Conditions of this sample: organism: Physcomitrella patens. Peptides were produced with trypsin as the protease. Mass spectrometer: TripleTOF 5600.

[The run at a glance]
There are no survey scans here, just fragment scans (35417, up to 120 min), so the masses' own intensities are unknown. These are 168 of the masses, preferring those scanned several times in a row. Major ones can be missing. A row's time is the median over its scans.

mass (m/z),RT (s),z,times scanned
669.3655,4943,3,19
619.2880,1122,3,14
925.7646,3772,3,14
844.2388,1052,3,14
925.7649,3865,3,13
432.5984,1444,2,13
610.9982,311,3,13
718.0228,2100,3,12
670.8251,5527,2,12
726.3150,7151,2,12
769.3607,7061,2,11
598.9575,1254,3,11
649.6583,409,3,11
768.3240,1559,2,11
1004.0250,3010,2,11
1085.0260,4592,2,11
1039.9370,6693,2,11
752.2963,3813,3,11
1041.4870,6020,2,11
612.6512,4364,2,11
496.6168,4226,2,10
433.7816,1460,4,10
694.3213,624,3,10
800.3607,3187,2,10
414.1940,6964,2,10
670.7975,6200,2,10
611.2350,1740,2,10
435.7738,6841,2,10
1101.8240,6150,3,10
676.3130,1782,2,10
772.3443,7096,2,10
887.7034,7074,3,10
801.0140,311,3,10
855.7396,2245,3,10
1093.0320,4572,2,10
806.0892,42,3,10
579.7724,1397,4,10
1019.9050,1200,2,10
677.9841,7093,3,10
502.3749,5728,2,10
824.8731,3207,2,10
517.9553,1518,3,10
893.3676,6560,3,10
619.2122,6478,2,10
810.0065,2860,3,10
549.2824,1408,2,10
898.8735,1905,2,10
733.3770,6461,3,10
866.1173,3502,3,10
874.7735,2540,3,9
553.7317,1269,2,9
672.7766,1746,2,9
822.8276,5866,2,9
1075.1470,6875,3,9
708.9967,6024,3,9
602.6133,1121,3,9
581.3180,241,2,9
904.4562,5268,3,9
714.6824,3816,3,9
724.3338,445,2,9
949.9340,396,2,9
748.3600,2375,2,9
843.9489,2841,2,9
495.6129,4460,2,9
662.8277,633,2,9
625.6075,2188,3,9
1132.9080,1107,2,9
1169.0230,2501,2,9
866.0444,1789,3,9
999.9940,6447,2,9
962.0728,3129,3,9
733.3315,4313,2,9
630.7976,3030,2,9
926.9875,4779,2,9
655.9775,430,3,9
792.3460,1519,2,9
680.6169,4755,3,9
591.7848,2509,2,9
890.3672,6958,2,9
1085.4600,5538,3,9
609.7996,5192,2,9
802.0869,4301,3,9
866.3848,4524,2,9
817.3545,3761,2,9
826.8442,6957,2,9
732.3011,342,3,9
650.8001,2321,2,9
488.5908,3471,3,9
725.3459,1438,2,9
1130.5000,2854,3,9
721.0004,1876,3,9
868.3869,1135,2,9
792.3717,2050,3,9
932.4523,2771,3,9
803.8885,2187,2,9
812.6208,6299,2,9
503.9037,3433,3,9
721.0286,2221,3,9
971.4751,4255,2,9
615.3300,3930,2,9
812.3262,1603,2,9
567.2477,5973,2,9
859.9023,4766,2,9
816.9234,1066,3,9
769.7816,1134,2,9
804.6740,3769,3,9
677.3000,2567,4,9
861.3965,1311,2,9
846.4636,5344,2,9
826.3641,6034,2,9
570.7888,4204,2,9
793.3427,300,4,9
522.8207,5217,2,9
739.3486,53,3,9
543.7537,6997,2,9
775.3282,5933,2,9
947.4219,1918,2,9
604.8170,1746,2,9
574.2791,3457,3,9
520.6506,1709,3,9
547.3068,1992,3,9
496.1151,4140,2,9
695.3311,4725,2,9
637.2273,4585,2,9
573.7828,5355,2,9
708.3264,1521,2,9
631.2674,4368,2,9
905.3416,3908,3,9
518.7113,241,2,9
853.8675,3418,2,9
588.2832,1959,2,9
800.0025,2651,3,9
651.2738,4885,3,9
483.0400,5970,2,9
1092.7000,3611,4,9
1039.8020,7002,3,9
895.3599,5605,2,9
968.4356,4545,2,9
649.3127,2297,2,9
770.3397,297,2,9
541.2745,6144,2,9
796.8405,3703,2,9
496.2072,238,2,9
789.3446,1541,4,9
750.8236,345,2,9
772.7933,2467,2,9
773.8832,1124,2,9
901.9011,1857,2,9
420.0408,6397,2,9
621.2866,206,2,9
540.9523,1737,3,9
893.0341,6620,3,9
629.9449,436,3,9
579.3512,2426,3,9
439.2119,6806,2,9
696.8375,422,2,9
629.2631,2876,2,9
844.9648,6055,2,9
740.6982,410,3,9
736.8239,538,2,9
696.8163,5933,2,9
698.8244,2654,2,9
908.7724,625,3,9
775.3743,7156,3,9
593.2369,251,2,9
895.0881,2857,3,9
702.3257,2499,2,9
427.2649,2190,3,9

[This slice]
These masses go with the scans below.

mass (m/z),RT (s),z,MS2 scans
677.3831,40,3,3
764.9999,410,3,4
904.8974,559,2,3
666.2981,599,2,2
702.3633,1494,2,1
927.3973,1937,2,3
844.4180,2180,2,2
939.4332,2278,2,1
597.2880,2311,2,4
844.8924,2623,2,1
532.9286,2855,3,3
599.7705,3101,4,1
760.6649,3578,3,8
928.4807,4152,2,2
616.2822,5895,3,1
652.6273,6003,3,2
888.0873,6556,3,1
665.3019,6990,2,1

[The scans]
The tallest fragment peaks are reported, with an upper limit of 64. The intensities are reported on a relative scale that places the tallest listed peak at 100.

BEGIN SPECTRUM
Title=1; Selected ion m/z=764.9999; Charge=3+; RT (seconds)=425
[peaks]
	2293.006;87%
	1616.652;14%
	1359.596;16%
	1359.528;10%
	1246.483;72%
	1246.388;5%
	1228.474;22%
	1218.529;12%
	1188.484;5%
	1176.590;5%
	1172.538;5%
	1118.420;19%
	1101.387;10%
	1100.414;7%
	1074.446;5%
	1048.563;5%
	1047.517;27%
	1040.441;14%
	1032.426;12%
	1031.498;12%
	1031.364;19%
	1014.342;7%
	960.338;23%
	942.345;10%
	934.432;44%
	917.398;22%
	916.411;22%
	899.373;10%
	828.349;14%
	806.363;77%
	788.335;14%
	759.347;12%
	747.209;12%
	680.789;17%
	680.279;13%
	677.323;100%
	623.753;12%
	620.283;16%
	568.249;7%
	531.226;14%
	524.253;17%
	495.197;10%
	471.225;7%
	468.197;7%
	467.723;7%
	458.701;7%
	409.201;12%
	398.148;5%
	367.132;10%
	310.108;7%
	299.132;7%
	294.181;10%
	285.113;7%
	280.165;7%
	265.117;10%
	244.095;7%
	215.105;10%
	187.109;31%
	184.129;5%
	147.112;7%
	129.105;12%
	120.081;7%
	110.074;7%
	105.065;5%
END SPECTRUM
Proposed sequence: DVDDERDDASQIQEGPNDFK
Estimated probability: 0.99
Assigned peaks: 120.081 [Imm-F], 147.112 [y1], 187.109 [a2], 215.105 [b2], 294.181 [y2], 409.201 [y3], 467.723 [y8^2+], 524.253 [y9^2+], 623.753 [b11^2+], 677.323 [y6], 680.279 [b12^2+], 806.363 [y7], 828.349 [b15-H2O^2+], 916.411 [y8-H2O], 917.398 [y8-NH3], 934.432 [y8], 942.345 [b8-H2O], 960.338 [b8], 1047.517 [y9], 1100.414 [b10-H2O], 1101.387 [b10-NH3], 1118.420 [b10], 1228.474 [b11-H2O], 1246.483 [b11], 1616.652 [b14]

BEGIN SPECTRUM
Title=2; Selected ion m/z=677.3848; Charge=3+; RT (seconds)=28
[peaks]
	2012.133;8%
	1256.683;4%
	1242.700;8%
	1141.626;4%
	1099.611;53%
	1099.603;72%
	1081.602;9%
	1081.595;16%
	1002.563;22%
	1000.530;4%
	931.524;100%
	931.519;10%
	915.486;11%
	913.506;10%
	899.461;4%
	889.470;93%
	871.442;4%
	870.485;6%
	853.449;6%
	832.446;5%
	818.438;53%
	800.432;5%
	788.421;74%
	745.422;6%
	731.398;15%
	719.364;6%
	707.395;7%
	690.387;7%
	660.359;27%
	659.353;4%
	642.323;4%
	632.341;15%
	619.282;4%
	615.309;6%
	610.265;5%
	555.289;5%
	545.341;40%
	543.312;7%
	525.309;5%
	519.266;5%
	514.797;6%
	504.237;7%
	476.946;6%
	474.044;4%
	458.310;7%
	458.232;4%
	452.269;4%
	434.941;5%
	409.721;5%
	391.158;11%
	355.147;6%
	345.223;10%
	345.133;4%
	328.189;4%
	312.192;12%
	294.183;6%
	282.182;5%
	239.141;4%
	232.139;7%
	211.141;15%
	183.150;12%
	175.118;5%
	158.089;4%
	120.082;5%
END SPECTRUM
Proposed sequence: VSLKDFQIPLTGADSIIGR
Estimated probability: 0.90
Assigned peaks: 120.082 [Imm-F], 175.118 [y1], 183.150 [int(IP-CO)], 211.141 [int(IP)], 232.139 [y2], 282.182 [b3-H2O], 312.192 [int(PLT)], 345.223 [y3], 391.158 [int(DFQ)], 409.721 [b7^2+], 458.310 [y4], 514.797 [b9^2+], 525.309 [b5-H2O], 543.312 [b5], 545.341 [y5], 660.359 [y6], 690.387 [b6], 731.398 [y7], 788.421 [y8], 800.432 [b7-H2O], 818.438 [b7], 889.470 [y9], 913.506 [b8-H2O], 931.524 [b8], 1002.563 [y10], 1081.602 [y11-H2O], 1099.611 [y11], 1242.700 [b11]

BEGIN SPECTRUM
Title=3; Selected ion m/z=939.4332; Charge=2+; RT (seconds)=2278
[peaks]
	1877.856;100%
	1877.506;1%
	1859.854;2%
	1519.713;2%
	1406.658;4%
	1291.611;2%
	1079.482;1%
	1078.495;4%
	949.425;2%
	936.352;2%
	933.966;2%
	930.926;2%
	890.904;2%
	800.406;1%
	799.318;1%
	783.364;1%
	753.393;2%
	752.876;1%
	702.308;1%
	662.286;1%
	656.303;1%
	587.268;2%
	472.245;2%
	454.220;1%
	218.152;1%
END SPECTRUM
Proposed sequence: DDKIDNVESSLEDEAAK
Estimated probability: 0.90
Assigned peaks: 218.152 [y2], 472.245 [b4], 587.268 [b5], 783.364 [b7-NH3], 930.926 [precursor-NH3^2+], 1078.495 [y10], 1291.611 [y12], 1406.658 [y13], 1519.713 [y14]

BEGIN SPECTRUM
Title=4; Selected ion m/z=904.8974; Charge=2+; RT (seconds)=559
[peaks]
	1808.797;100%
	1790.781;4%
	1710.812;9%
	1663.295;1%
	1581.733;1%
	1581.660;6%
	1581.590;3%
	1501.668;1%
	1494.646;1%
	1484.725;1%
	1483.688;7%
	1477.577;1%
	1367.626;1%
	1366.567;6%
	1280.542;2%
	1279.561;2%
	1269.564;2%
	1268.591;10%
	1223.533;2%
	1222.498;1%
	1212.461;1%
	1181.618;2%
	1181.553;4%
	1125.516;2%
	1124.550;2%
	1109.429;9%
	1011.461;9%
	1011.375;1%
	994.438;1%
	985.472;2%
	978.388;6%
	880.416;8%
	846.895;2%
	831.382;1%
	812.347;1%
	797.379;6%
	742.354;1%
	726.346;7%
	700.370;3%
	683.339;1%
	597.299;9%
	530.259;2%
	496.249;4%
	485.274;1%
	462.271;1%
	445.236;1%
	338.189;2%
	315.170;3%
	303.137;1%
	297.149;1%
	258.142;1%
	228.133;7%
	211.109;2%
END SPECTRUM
Proposed sequence: VQSQSGIMT(ph)AETGTYR
Estimated probability: 0.99
Assigned peaks: 211.109 [b2-NH3], 228.133 [b2], 315.170 [b3], 338.189 [y2], 496.249 [y4], 530.259 [b5], 597.299 [y5], 683.339 [b7-NH3], 700.370 [b7], 726.346 [y6], 742.354 [y14-H3PO4^2+], 797.379 [y7], 880.416 [y8-H3PO4], 978.388 [y8], 985.472 [b10-H3PO4], 1011.461 [y9-H3PO4], 1109.429 [y9], 1124.550 [y10-H3PO4], 1181.553 [y11-H3PO4], 1222.498 [y10], 1268.591 [y12-H3PO4], 1279.561 [y11], 1366.567 [y12], 1477.577 [y13-NH3], 1483.688 [y14-H3PO4], 1494.646 [y13], 1581.660 [y14], 1808.797 [precursor]

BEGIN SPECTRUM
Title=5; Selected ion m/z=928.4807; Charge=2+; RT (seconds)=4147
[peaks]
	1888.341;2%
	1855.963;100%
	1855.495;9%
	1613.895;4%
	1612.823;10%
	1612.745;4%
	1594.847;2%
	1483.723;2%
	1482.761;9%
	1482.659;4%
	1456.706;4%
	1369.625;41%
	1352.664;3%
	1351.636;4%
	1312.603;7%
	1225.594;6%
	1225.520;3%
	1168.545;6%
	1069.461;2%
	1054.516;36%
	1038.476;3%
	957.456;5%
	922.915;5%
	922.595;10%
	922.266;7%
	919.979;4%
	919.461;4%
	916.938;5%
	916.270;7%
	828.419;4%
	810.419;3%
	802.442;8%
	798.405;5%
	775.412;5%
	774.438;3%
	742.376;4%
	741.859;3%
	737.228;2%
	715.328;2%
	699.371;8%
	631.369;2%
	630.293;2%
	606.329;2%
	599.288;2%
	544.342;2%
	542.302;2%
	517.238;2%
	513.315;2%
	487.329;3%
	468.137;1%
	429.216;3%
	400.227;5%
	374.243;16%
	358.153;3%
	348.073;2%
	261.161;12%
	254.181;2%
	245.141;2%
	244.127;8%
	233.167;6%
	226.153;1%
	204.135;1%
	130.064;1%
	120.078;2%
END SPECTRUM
Proposed sequence: FILIGSGNPEEGELRPQ
Estimated probability: 0.99
Assigned peaks: 120.078 [Imm-F], 233.167 [a2], 244.127 [y2], 261.161 [b2], 374.243 [b3], 400.227 [y3], 487.329 [b4], 513.315 [y4], 544.342 [b5], 631.369 [b6], 699.371 [y6], 741.859 [y14^2+], 798.405 [y15^2+], 802.442 [b8], 810.419 [y7-H2O], 828.419 [y7], 919.461 [precursor-H2O^2+], 919.979 [precursor-NH3^2+], 957.456 [y8], 1054.516 [y9], 1168.545 [y10], 1225.594 [y11], 1312.603 [y12], 1351.636 [y13-H2O], 1369.625 [y13], 1456.706 [b14], 1594.847 [b15-H2O], 1612.823 [b15]

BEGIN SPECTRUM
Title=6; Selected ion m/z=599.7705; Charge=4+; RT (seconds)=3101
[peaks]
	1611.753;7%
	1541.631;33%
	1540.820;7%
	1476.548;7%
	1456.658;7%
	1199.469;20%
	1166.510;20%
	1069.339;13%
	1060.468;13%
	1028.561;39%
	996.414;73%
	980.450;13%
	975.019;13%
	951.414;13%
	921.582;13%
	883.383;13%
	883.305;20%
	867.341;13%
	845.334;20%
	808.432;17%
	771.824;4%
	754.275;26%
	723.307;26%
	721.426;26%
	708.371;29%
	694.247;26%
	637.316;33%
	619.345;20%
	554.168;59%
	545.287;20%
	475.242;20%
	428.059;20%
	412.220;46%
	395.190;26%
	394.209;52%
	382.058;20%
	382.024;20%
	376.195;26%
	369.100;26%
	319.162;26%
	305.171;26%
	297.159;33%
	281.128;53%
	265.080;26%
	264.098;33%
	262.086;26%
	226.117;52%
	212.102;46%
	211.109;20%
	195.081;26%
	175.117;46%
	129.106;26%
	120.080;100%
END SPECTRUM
Proposed sequence: NPSLPQAFNNM(ox)AVIC(gsh)HYR
Estimated probability: 0.90
Assigned peaks: 120.080 [Imm-F], 175.117 [y1], 212.102 [b2], 281.128 [b3-H2O], 297.159 [int(PQA)], 394.209 [b4-H2O], 395.190 [b4-NH3], 412.220 [b4], 475.242 [y3], 708.371 [b7], 883.305 [y4], 996.414 [y5], 1166.510 [y7], 1541.631 [y10]

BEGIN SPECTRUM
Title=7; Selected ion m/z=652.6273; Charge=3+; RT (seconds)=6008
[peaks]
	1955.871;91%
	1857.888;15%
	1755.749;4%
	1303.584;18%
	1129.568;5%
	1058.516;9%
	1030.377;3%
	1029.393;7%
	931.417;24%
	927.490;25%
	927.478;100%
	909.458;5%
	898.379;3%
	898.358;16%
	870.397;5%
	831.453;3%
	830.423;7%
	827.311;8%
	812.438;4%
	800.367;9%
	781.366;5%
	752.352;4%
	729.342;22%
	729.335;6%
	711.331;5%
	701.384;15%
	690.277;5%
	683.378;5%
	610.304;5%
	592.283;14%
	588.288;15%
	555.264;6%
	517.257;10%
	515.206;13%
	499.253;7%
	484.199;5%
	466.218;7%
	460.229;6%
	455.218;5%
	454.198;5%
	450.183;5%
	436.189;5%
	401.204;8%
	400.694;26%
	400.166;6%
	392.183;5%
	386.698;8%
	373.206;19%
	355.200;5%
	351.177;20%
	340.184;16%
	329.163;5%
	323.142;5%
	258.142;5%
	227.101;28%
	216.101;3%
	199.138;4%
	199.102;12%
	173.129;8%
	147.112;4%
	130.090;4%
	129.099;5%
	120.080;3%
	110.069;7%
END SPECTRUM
Proposed sequence: TVS(ph)HGQHAMPELAGSPEK
Estimated probability: 0.85
Also possible: T(ph)VSHGQHAMPELAGSPEK, 0.15
Positional isomers that this scan does not fully resolve.
Assigned peaks (top candidate): 110.069 [Imm-H], 147.112 [y1], 173.129 [a2], 227.101 [int(PE)], 258.142 [y2-H2O], 340.184 [int(PEL)], 355.200 [y3-H2O], 373.206 [y3], 400.694 [b8-H3PO4^2+], 466.218 [b9-H3PO4^2+], 499.253 [y5-H2O], 515.206 [b9^2+], 517.257 [y5], 588.288 [y6], 592.283 [b6-H3PO4], 683.378 [y7-H2O], 701.384 [y7], 729.342 [b7-H3PO4], 800.367 [b8-H3PO4], 827.311 [b7], 830.423 [y8], 898.358 [b8], 909.458 [y9-H2O], 927.478 [y9], 931.417 [b9-H3PO4], 1029.393 [b9], 1058.516 [y10], 1129.568 [y11], 1755.749 [y16], 1955.871 [precursor]

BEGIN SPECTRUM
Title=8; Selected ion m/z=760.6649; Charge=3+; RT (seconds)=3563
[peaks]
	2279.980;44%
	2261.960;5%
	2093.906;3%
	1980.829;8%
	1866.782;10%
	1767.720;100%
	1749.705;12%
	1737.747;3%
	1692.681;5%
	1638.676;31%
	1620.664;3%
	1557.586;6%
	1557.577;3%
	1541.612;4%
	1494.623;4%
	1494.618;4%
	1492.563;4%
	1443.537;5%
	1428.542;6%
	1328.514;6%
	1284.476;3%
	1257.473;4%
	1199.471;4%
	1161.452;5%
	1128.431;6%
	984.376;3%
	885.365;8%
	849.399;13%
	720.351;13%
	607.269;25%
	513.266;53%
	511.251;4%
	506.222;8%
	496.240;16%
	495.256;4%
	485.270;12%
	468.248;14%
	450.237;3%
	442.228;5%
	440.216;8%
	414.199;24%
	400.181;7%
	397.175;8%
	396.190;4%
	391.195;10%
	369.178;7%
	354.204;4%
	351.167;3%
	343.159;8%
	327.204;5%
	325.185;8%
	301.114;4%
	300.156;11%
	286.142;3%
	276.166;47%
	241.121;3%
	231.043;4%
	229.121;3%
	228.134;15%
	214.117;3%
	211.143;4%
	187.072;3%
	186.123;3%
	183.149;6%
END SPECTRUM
Proposed sequence: ADLNVPLNDAC(gsh)EITDDTR
Estimated probability: 0.90
Assigned peaks: 183.149 [int(PL-CO)], 186.123 [int(NV-CO)], 187.072 [b2], 211.143 [int(PL)], 214.117 [int(NV)], 228.134 [int(LN)], 229.121 [int(DL)], 276.166 [y2], 300.156 [b3], 301.114 [int(NDA)], 325.185 [int(PLN)], 327.204 [int(LNV)], 343.159 [int(DLN)], 391.195 [y3], 396.190 [b4-H2O], 397.175 [b4-NH3], 414.199 [b4], 440.216 [int(PLND)], 442.228 [int(DLNV)], 485.270 [a5], 495.256 [b5-H2O], 496.240 [b5-NH3], 506.222 [y4], 511.251 [int(PLNDA)], 513.266 [b5], 607.269 [y5], 720.351 [y6], 849.399 [y7], 1257.473 [y8], 1328.514 [y9], 1443.537 [y10], 1557.577 [y11], 1749.705 [y13-H2O], 1767.720 [y13], 1866.782 [y14], 1980.829 [y15], 2093.906 [y16], 2279.980 [precursor]

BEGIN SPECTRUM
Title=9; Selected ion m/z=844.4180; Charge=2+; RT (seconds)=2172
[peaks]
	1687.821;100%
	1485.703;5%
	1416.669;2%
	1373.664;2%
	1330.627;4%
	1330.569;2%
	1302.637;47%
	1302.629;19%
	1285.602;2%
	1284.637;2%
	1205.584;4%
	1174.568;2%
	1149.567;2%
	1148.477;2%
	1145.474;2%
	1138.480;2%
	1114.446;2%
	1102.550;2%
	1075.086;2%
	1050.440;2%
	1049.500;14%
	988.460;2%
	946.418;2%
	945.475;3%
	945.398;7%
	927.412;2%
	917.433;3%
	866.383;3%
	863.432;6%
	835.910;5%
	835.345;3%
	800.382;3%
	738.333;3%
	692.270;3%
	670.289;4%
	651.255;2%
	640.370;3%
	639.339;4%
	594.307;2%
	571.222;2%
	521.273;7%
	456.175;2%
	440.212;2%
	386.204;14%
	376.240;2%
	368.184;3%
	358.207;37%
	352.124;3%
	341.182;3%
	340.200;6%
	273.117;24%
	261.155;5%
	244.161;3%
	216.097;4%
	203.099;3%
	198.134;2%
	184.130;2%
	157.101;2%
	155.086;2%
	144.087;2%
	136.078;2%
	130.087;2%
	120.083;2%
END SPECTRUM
Proposed sequence: TNGLPGVGEGGDLYPGGK
Estimated probability: 0.99
Assigned peaks: 130.087 [y1-NH3], 136.078 [Imm-Y], 216.097 [b2], 261.155 [y3], 273.117 [b3], 340.200 [y4-H2O], 341.182 [y4-NH3], 358.207 [y4], 386.204 [b4], 440.212 [int(PGVGE)], 521.273 [y5], 639.339 [b7], 835.910 [precursor-NH3^2+], 863.432 [y9], 1049.500 [y11], 1149.567 [b13-H2O], 1205.584 [y13], 1284.637 [y14-H2O], 1285.602 [y14-NH3], 1302.629 [y14], 1330.627 [b14], 1687.821 [precursor]

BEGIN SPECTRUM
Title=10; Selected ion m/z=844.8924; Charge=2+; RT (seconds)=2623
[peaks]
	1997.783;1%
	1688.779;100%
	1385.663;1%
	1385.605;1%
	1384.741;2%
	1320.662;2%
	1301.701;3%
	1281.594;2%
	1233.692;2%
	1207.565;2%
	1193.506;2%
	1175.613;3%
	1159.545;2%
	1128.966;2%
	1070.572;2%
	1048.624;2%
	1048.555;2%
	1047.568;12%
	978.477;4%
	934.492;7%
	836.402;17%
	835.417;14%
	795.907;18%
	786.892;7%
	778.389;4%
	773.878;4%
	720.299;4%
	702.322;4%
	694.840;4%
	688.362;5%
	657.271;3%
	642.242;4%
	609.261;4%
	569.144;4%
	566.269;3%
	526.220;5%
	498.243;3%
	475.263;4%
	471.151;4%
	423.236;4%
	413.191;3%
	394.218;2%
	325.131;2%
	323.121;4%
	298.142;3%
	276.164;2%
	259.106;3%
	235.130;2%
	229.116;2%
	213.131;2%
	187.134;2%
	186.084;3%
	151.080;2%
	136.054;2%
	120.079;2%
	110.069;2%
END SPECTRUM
Proposed sequence: S(ph)TTSGQLVFHQFTR
Estimated probability: 0.65
Also possible: ST(ph)TSGQLVFHQFTR, 0.15; STTS(ph)GQLVFHQFTR, 0.10; STT(ph)SGQLVFHQFTR, 0.10
Positional isomers that this scan does not fully resolve.
Assigned peaks (top candidate): 110.069 [Imm-H], 120.079 [Imm-F], 276.164 [y2], 413.191 [int(FHQ)], 423.236 [y3], 688.362 [y5], 795.907 [precursor-H3PO4^2+], 835.417 [y6], 934.492 [y7], 1047.568 [y8], 1175.613 [y9], 1688.779 [precursor]

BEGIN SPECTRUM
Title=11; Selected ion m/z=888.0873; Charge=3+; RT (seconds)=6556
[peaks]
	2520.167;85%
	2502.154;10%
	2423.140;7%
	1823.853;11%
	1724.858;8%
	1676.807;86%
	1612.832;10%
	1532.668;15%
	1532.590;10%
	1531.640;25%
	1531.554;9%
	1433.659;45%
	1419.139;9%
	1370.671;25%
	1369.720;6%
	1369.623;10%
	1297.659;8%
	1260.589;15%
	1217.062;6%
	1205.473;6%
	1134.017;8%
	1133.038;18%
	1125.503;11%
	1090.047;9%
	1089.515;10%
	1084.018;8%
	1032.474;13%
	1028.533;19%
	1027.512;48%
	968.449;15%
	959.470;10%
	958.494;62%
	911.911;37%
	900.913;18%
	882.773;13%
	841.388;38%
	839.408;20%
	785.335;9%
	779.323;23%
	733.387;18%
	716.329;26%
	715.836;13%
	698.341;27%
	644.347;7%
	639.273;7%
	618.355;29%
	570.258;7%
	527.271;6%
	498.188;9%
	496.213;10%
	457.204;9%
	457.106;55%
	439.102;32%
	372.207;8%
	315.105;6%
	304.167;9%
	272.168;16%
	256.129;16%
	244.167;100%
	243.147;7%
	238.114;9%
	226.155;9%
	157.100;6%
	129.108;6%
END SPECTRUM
Proposed sequence: AAPSASNGALPTEQNKS(ph)PQDTGSVVR
Estimated probability: 0.90
Assigned peaks: 256.129 [int(APS)], 457.204 [int(PSASN)], 618.355 [y6], 639.273 [b8-NH3], 733.387 [y7], 911.911 [y16^2+], 958.494 [y9], 959.470 [y17-H2O^2+], 968.449 [y17^2+], 1027.512 [y10-H3PO4], 1032.474 [y19^2+], 1089.515 [y20^2+], 1125.503 [y10], 1133.038 [y21^2+], 1260.589 [y24^2+], 1724.858 [y16-H3PO4], 2423.140 [y23], 2502.154 [y24-H2O], 2520.167 [y24]

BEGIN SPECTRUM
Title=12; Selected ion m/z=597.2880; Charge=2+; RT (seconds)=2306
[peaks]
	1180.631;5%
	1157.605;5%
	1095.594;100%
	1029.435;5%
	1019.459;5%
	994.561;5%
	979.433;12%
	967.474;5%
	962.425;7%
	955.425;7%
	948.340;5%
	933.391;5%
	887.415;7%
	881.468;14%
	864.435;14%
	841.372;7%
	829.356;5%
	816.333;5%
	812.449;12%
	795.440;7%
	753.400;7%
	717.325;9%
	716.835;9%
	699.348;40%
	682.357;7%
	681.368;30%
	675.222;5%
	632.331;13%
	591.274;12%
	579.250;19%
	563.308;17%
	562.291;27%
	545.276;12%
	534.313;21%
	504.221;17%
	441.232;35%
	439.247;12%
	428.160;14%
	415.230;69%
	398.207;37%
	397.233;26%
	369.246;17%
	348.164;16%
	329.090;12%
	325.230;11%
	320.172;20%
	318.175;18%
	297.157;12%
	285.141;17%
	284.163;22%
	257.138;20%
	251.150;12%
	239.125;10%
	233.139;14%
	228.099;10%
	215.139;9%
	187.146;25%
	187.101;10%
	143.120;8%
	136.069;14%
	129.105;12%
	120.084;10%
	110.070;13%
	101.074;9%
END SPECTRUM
Proposed sequence: TIS(ph)IHFPNGK
Estimated probability: 0.99
Assigned peaks: 110.070 [Imm-H], 120.084 [Imm-F], 187.146 [a2], 215.139 [b2], 251.150 [int(IH)], 284.163 [b3-H3PO4], 318.175 [y3], 398.207 [y4-NH3], 415.230 [y4], 441.232 [y8-H3PO4^2+], 534.313 [b5-H3PO4], 545.276 [y5-NH3], 562.291 [y5], 681.368 [b6-H3PO4], 699.348 [y6], 812.449 [y7], 881.468 [y8-H3PO4], 962.425 [y8-NH3], 979.433 [y8], 994.561 [y9-H3PO4], 1029.435 [b9-H2O]

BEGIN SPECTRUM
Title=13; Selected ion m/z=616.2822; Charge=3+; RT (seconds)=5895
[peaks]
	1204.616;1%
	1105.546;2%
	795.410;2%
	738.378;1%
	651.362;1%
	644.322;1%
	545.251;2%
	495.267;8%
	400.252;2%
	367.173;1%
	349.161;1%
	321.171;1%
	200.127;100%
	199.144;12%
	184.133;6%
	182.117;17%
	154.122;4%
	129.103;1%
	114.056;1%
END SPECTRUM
Proposed sequence: TSDQLVS(ph)PGSGSGVPGGHK
Estimated probability: 0.75
Also possible: TSDQLVSPGS(ph)GSGVPGGHK, 0.10
Positional isomers that this scan does not fully resolve.
Assigned peaks (top candidate): 129.103 [y1-H2O], 495.267 [y5], 545.251 [b5], 644.322 [b6], 651.362 [y7], 738.378 [y8], 795.410 [y9], 1105.546 [y13-H3PO4], 1204.616 [y14-H3PO4]

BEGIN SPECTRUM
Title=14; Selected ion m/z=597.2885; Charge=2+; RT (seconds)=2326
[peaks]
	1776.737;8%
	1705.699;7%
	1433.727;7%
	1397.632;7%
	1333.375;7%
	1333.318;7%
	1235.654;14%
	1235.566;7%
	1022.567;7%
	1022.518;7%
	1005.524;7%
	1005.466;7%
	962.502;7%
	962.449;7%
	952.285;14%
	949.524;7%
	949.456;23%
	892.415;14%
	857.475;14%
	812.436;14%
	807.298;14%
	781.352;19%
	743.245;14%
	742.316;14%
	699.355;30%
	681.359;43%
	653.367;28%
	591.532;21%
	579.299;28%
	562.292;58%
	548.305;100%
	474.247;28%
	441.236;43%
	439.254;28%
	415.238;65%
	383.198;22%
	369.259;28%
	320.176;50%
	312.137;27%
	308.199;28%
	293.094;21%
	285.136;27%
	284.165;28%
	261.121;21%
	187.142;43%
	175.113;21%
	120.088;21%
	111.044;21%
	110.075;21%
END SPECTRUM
The same precursor as scan 12 and at about the same time. Shared peaks include that scan's y5, y6 and y7.
Proposed sequence: TIS(ph)IHFPNGK
Estimated probability: 0.90
Also possible: T(ph)ISIHFPNGK, 0.05
Positional isomers that this scan does not fully resolve.
Assigned peaks (top candidate): 187.142 [a2], 284.165 [b3-H3PO4], 441.236 [y8-H3PO4^2+], 548.305 [precursor-H3PO4^2+], 562.292 [y5], 681.359 [b6-H3PO4], 699.355 [y6], 812.436 [y7]

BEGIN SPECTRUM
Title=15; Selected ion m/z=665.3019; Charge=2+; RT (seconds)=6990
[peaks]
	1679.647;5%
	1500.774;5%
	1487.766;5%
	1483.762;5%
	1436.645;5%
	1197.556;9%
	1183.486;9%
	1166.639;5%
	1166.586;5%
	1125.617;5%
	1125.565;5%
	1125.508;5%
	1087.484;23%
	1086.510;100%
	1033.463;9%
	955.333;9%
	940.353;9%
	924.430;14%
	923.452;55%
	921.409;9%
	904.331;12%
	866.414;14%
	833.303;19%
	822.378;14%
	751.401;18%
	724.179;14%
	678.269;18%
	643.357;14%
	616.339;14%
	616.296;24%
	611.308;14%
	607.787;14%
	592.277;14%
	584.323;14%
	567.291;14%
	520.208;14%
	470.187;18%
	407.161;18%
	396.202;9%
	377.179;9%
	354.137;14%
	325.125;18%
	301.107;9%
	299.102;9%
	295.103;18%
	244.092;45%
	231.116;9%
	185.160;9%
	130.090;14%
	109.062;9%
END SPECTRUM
Proposed sequence: DQYGDNDLYVK
Estimated probability: 0.99
Assigned peaks: 244.092 [b2], 407.161 [b3], 607.787 [y10^2+], 751.401 [y6], 866.414 [y7], 904.331 [b8-NH3], 923.452 [y8], 1086.510 [y9], 1183.486 [b10], 1197.556 [y10-NH3]

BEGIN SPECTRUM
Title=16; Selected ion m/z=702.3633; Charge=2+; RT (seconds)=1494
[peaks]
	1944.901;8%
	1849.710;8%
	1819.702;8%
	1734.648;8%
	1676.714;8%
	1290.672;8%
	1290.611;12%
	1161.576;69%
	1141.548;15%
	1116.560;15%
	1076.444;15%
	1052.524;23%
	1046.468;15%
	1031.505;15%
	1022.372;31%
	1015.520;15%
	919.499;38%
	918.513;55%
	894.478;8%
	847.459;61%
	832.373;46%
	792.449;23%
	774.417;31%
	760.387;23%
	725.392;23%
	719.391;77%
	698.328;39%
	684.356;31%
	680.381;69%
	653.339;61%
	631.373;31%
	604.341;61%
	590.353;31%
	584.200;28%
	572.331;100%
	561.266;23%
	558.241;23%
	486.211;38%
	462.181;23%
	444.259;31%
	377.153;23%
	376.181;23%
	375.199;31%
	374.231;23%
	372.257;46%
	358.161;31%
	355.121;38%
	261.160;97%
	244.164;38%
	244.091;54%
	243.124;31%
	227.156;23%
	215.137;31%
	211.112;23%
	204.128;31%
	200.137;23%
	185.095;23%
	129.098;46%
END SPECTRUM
Proposed sequence: IEDQAQFPTLGGK
Estimated probability: 0.99
Assigned peaks: 215.137 [a2], 261.160 [y3], 358.161 [b3], 374.231 [y4], 486.211 [b4], 572.331 [y6], 719.391 [y7], 832.373 [b7], 847.459 [y8], 918.513 [y9], 1161.576 [y11], 1290.611 [y12]

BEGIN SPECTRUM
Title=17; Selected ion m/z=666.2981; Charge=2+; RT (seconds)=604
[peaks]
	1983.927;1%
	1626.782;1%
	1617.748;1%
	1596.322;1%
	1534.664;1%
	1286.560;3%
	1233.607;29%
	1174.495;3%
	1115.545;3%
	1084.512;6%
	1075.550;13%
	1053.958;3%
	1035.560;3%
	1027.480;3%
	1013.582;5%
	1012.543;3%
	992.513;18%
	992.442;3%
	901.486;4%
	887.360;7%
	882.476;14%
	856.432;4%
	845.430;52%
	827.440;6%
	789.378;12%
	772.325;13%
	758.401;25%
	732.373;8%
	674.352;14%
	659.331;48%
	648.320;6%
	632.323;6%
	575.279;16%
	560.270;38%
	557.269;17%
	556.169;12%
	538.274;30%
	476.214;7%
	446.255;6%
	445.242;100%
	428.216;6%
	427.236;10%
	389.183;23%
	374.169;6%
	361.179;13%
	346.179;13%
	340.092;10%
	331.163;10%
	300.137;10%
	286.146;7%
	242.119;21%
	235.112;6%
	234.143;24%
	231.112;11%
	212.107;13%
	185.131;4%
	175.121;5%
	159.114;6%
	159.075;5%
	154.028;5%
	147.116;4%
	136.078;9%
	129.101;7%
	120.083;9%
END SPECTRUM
Proposed sequence: SAT(ph)FSVVDPNSK
Estimated probability: 0.99
Assigned peaks: 120.083 [Imm-F], 129.101 [y1-H2O], 159.075 [b2], 234.143 [y2], 331.163 [y3-NH3], 340.092 [b3], 389.183 [b4-H3PO4], 427.236 [y4-H2O], 428.216 [y4-NH3], 445.242 [y4], 476.214 [b5-H3PO4], 538.274 [y10-H3PO4^2+], 556.169 [b5-H2O], 560.270 [y5], 575.279 [b6-H3PO4], 659.331 [y6], 674.352 [b7-H3PO4], 758.401 [y7], 772.325 [b7], 789.378 [b8-H3PO4], 827.440 [y8-H2O], 845.430 [y8], 887.360 [b8], 992.513 [y9], 1075.550 [y10-H3PO4]

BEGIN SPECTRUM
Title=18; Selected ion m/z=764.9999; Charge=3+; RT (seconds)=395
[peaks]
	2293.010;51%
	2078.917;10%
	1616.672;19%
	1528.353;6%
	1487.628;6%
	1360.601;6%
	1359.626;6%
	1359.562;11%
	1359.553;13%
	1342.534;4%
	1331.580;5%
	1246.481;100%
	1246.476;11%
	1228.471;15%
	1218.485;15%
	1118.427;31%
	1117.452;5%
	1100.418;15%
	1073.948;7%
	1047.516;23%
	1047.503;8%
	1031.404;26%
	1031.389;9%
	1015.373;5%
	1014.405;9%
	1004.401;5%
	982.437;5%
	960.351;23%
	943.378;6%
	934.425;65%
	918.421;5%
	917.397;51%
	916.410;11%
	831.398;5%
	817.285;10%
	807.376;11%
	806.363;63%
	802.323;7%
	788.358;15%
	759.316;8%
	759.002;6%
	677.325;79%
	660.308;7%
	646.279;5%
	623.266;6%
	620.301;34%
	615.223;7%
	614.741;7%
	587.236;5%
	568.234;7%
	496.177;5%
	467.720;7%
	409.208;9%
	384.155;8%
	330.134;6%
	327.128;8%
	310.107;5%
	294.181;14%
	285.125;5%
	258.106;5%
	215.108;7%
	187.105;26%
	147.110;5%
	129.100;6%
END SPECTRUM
Same precursor as scan 1. The peaks in common include scan 1's y1, y2, y3, y6, y7, y8, y8^2+ and y9.
Proposed sequence: DVDDERDDASQIQEGPNDFK
Estimated probability: 0.99
Assigned peaks: 147.110 [y1], 187.105 [a2], 258.106 [int(QE)], 294.181 [y2], 327.128 [int(PND)], 330.134 [b3], 384.155 [int(GPND)], 409.208 [y3], 467.720 [y8^2+], 614.741 [b11-H2O^2+], 615.223 [b11-NH3^2+], 620.301 [y5], 660.308 [y6-NH3], 677.325 [y6], 759.002 [precursor-H2O^3+], 759.316 [precursor-NH3^3+], 788.358 [y7-H2O], 806.363 [y7], 916.410 [y8-H2O], 917.397 [y8-NH3], 934.425 [y8], 960.351 [b8], 982.437 [y17^2+], 1031.389 [b9], 1047.516 [y9], 1073.948 [b19^2+], 1100.418 [b10-H2O], 1118.427 [b10], 1218.485 [a11], 1228.471 [b11-H2O], 1246.481 [b11], 1331.580 [a12], 1342.534 [b12-NH3], 1359.562 [b12], 1487.628 [b13], 1616.672 [b14], 2078.917 [y18]

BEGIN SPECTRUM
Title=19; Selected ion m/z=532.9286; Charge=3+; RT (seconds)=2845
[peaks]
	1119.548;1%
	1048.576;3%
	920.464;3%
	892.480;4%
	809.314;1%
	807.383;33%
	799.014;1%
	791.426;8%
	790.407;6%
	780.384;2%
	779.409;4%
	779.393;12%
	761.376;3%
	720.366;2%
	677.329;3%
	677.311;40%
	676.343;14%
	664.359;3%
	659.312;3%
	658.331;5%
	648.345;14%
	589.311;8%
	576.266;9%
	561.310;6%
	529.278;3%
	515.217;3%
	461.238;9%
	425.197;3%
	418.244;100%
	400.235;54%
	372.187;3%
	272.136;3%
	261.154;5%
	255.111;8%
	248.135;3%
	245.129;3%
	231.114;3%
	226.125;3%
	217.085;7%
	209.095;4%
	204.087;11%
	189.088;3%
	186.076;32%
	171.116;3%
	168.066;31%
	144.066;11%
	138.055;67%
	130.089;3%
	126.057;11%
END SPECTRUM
Proposed sequence: DRIGFSMITDAENK
Estimated probability: 0.99
Assigned peaks: 130.089 [y1-NH3], 255.111 [b2-NH3], 261.154 [y2], 272.136 [b2], 372.187 [y3-H2O], 461.238 [y4], 576.266 [y5], 589.311 [b5], 648.345 [a6], 658.331 [b6-H2O], 659.312 [b6-NH3], 676.343 [b6], 677.311 [y6], 779.393 [a7], 807.383 [b7], 920.464 [b8]

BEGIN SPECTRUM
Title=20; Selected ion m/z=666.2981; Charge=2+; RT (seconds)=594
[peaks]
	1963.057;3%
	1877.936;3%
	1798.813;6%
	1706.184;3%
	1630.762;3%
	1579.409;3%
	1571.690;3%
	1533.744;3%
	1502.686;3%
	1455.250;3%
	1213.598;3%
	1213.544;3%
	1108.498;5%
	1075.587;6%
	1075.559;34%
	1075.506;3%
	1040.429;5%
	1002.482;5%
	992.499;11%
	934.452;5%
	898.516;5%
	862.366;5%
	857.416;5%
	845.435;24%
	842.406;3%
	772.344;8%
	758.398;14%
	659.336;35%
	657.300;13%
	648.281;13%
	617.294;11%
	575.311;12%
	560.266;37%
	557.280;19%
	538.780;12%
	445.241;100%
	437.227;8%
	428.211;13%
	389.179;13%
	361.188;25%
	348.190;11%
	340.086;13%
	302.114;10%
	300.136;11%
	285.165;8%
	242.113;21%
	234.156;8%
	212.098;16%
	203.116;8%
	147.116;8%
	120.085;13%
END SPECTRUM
Same precursor as scan 17 and at about the same time. A modification may sit on another residue here, which would move the fragments between the two sites. Shared peaks include scan 17's b3, y4, y5, y6, y7, y8 and y9.
Proposed sequence: S(ph)ATFSVVDPNSK
Estimated probability: 0.75
Also possible: SAT(ph)FSVVDPNSK, 0.20
Positional isomers that this scan does not fully resolve.
Assigned peaks (top candidate): 242.113 [b3-H3PO4], 340.086 [b3], 348.190 [y3], 389.179 [b4-H3PO4], 428.211 [y4-NH3], 445.241 [y4], 560.266 [y5], 657.300 [precursor-H2O^2+], 659.336 [y6], 758.398 [y7], 845.435 [y8], 992.499 [y9], 1075.559 [y10-H2O]

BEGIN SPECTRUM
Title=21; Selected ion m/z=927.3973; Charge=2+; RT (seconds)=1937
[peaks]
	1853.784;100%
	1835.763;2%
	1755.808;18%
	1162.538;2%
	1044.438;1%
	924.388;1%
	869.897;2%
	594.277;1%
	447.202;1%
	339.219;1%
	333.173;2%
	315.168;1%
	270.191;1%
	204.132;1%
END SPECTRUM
Proposed sequence: RLS(ph)NGYLC(cam)SEFNEGK
Estimated probability: 0.60
Also possible: RLSNGYLC(cam)S(ph)EFNEGK, 0.15; RLSNGY(ph)LC(cam)SEFNEGK, 0.15
Positional isomers that this scan does not fully resolve.
Assigned peaks (top candidate): 204.132 [y2], 270.191 [b2], 315.168 [y3-H2O], 333.173 [y3], 339.219 [b3-H3PO4], 594.277 [y5], 1044.438 [b8], 1162.538 [b10-H3PO4]

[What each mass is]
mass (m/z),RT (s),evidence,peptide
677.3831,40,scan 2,VSLKDFQIPLTGADSIIGR
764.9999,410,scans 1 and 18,DVDDERDDASQIQEGPNDFK
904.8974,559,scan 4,VQSQSGIMT(ph)AETGTYR
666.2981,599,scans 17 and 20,SAT(ph)FSVVDPNSK
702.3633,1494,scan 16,IEDQAQFPTLGGK
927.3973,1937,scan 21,RLS(ph)NGYLC(cam)SEFNEGK (site uncertain)
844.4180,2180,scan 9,TNGLPGVGEGGDLYPGGK
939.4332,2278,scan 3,DDKIDNVESSLEDEAAK
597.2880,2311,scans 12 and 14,TIS(ph)IHFPNGK
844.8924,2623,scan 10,S(ph)TTSGQLVFHQFTR (site uncertain)
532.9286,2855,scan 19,DRIGFSMITDAENK
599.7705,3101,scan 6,NPSLPQAFNNM(ox)AVIC(gsh)HYR
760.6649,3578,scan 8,ADLNVPLNDAC(gsh)EITDDTR
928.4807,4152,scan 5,FILIGSGNPEEGELRPQ
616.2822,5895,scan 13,TSDQLVS(ph)PGSGSGVPGGHK (site uncertain)
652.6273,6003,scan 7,TVS(ph)HGQHAMPELAGSPEK (site uncertain)
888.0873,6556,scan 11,AAPSASNGALPTEQNKS(ph)PQDTGSVVR
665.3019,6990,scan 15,DQYGDNDLYVK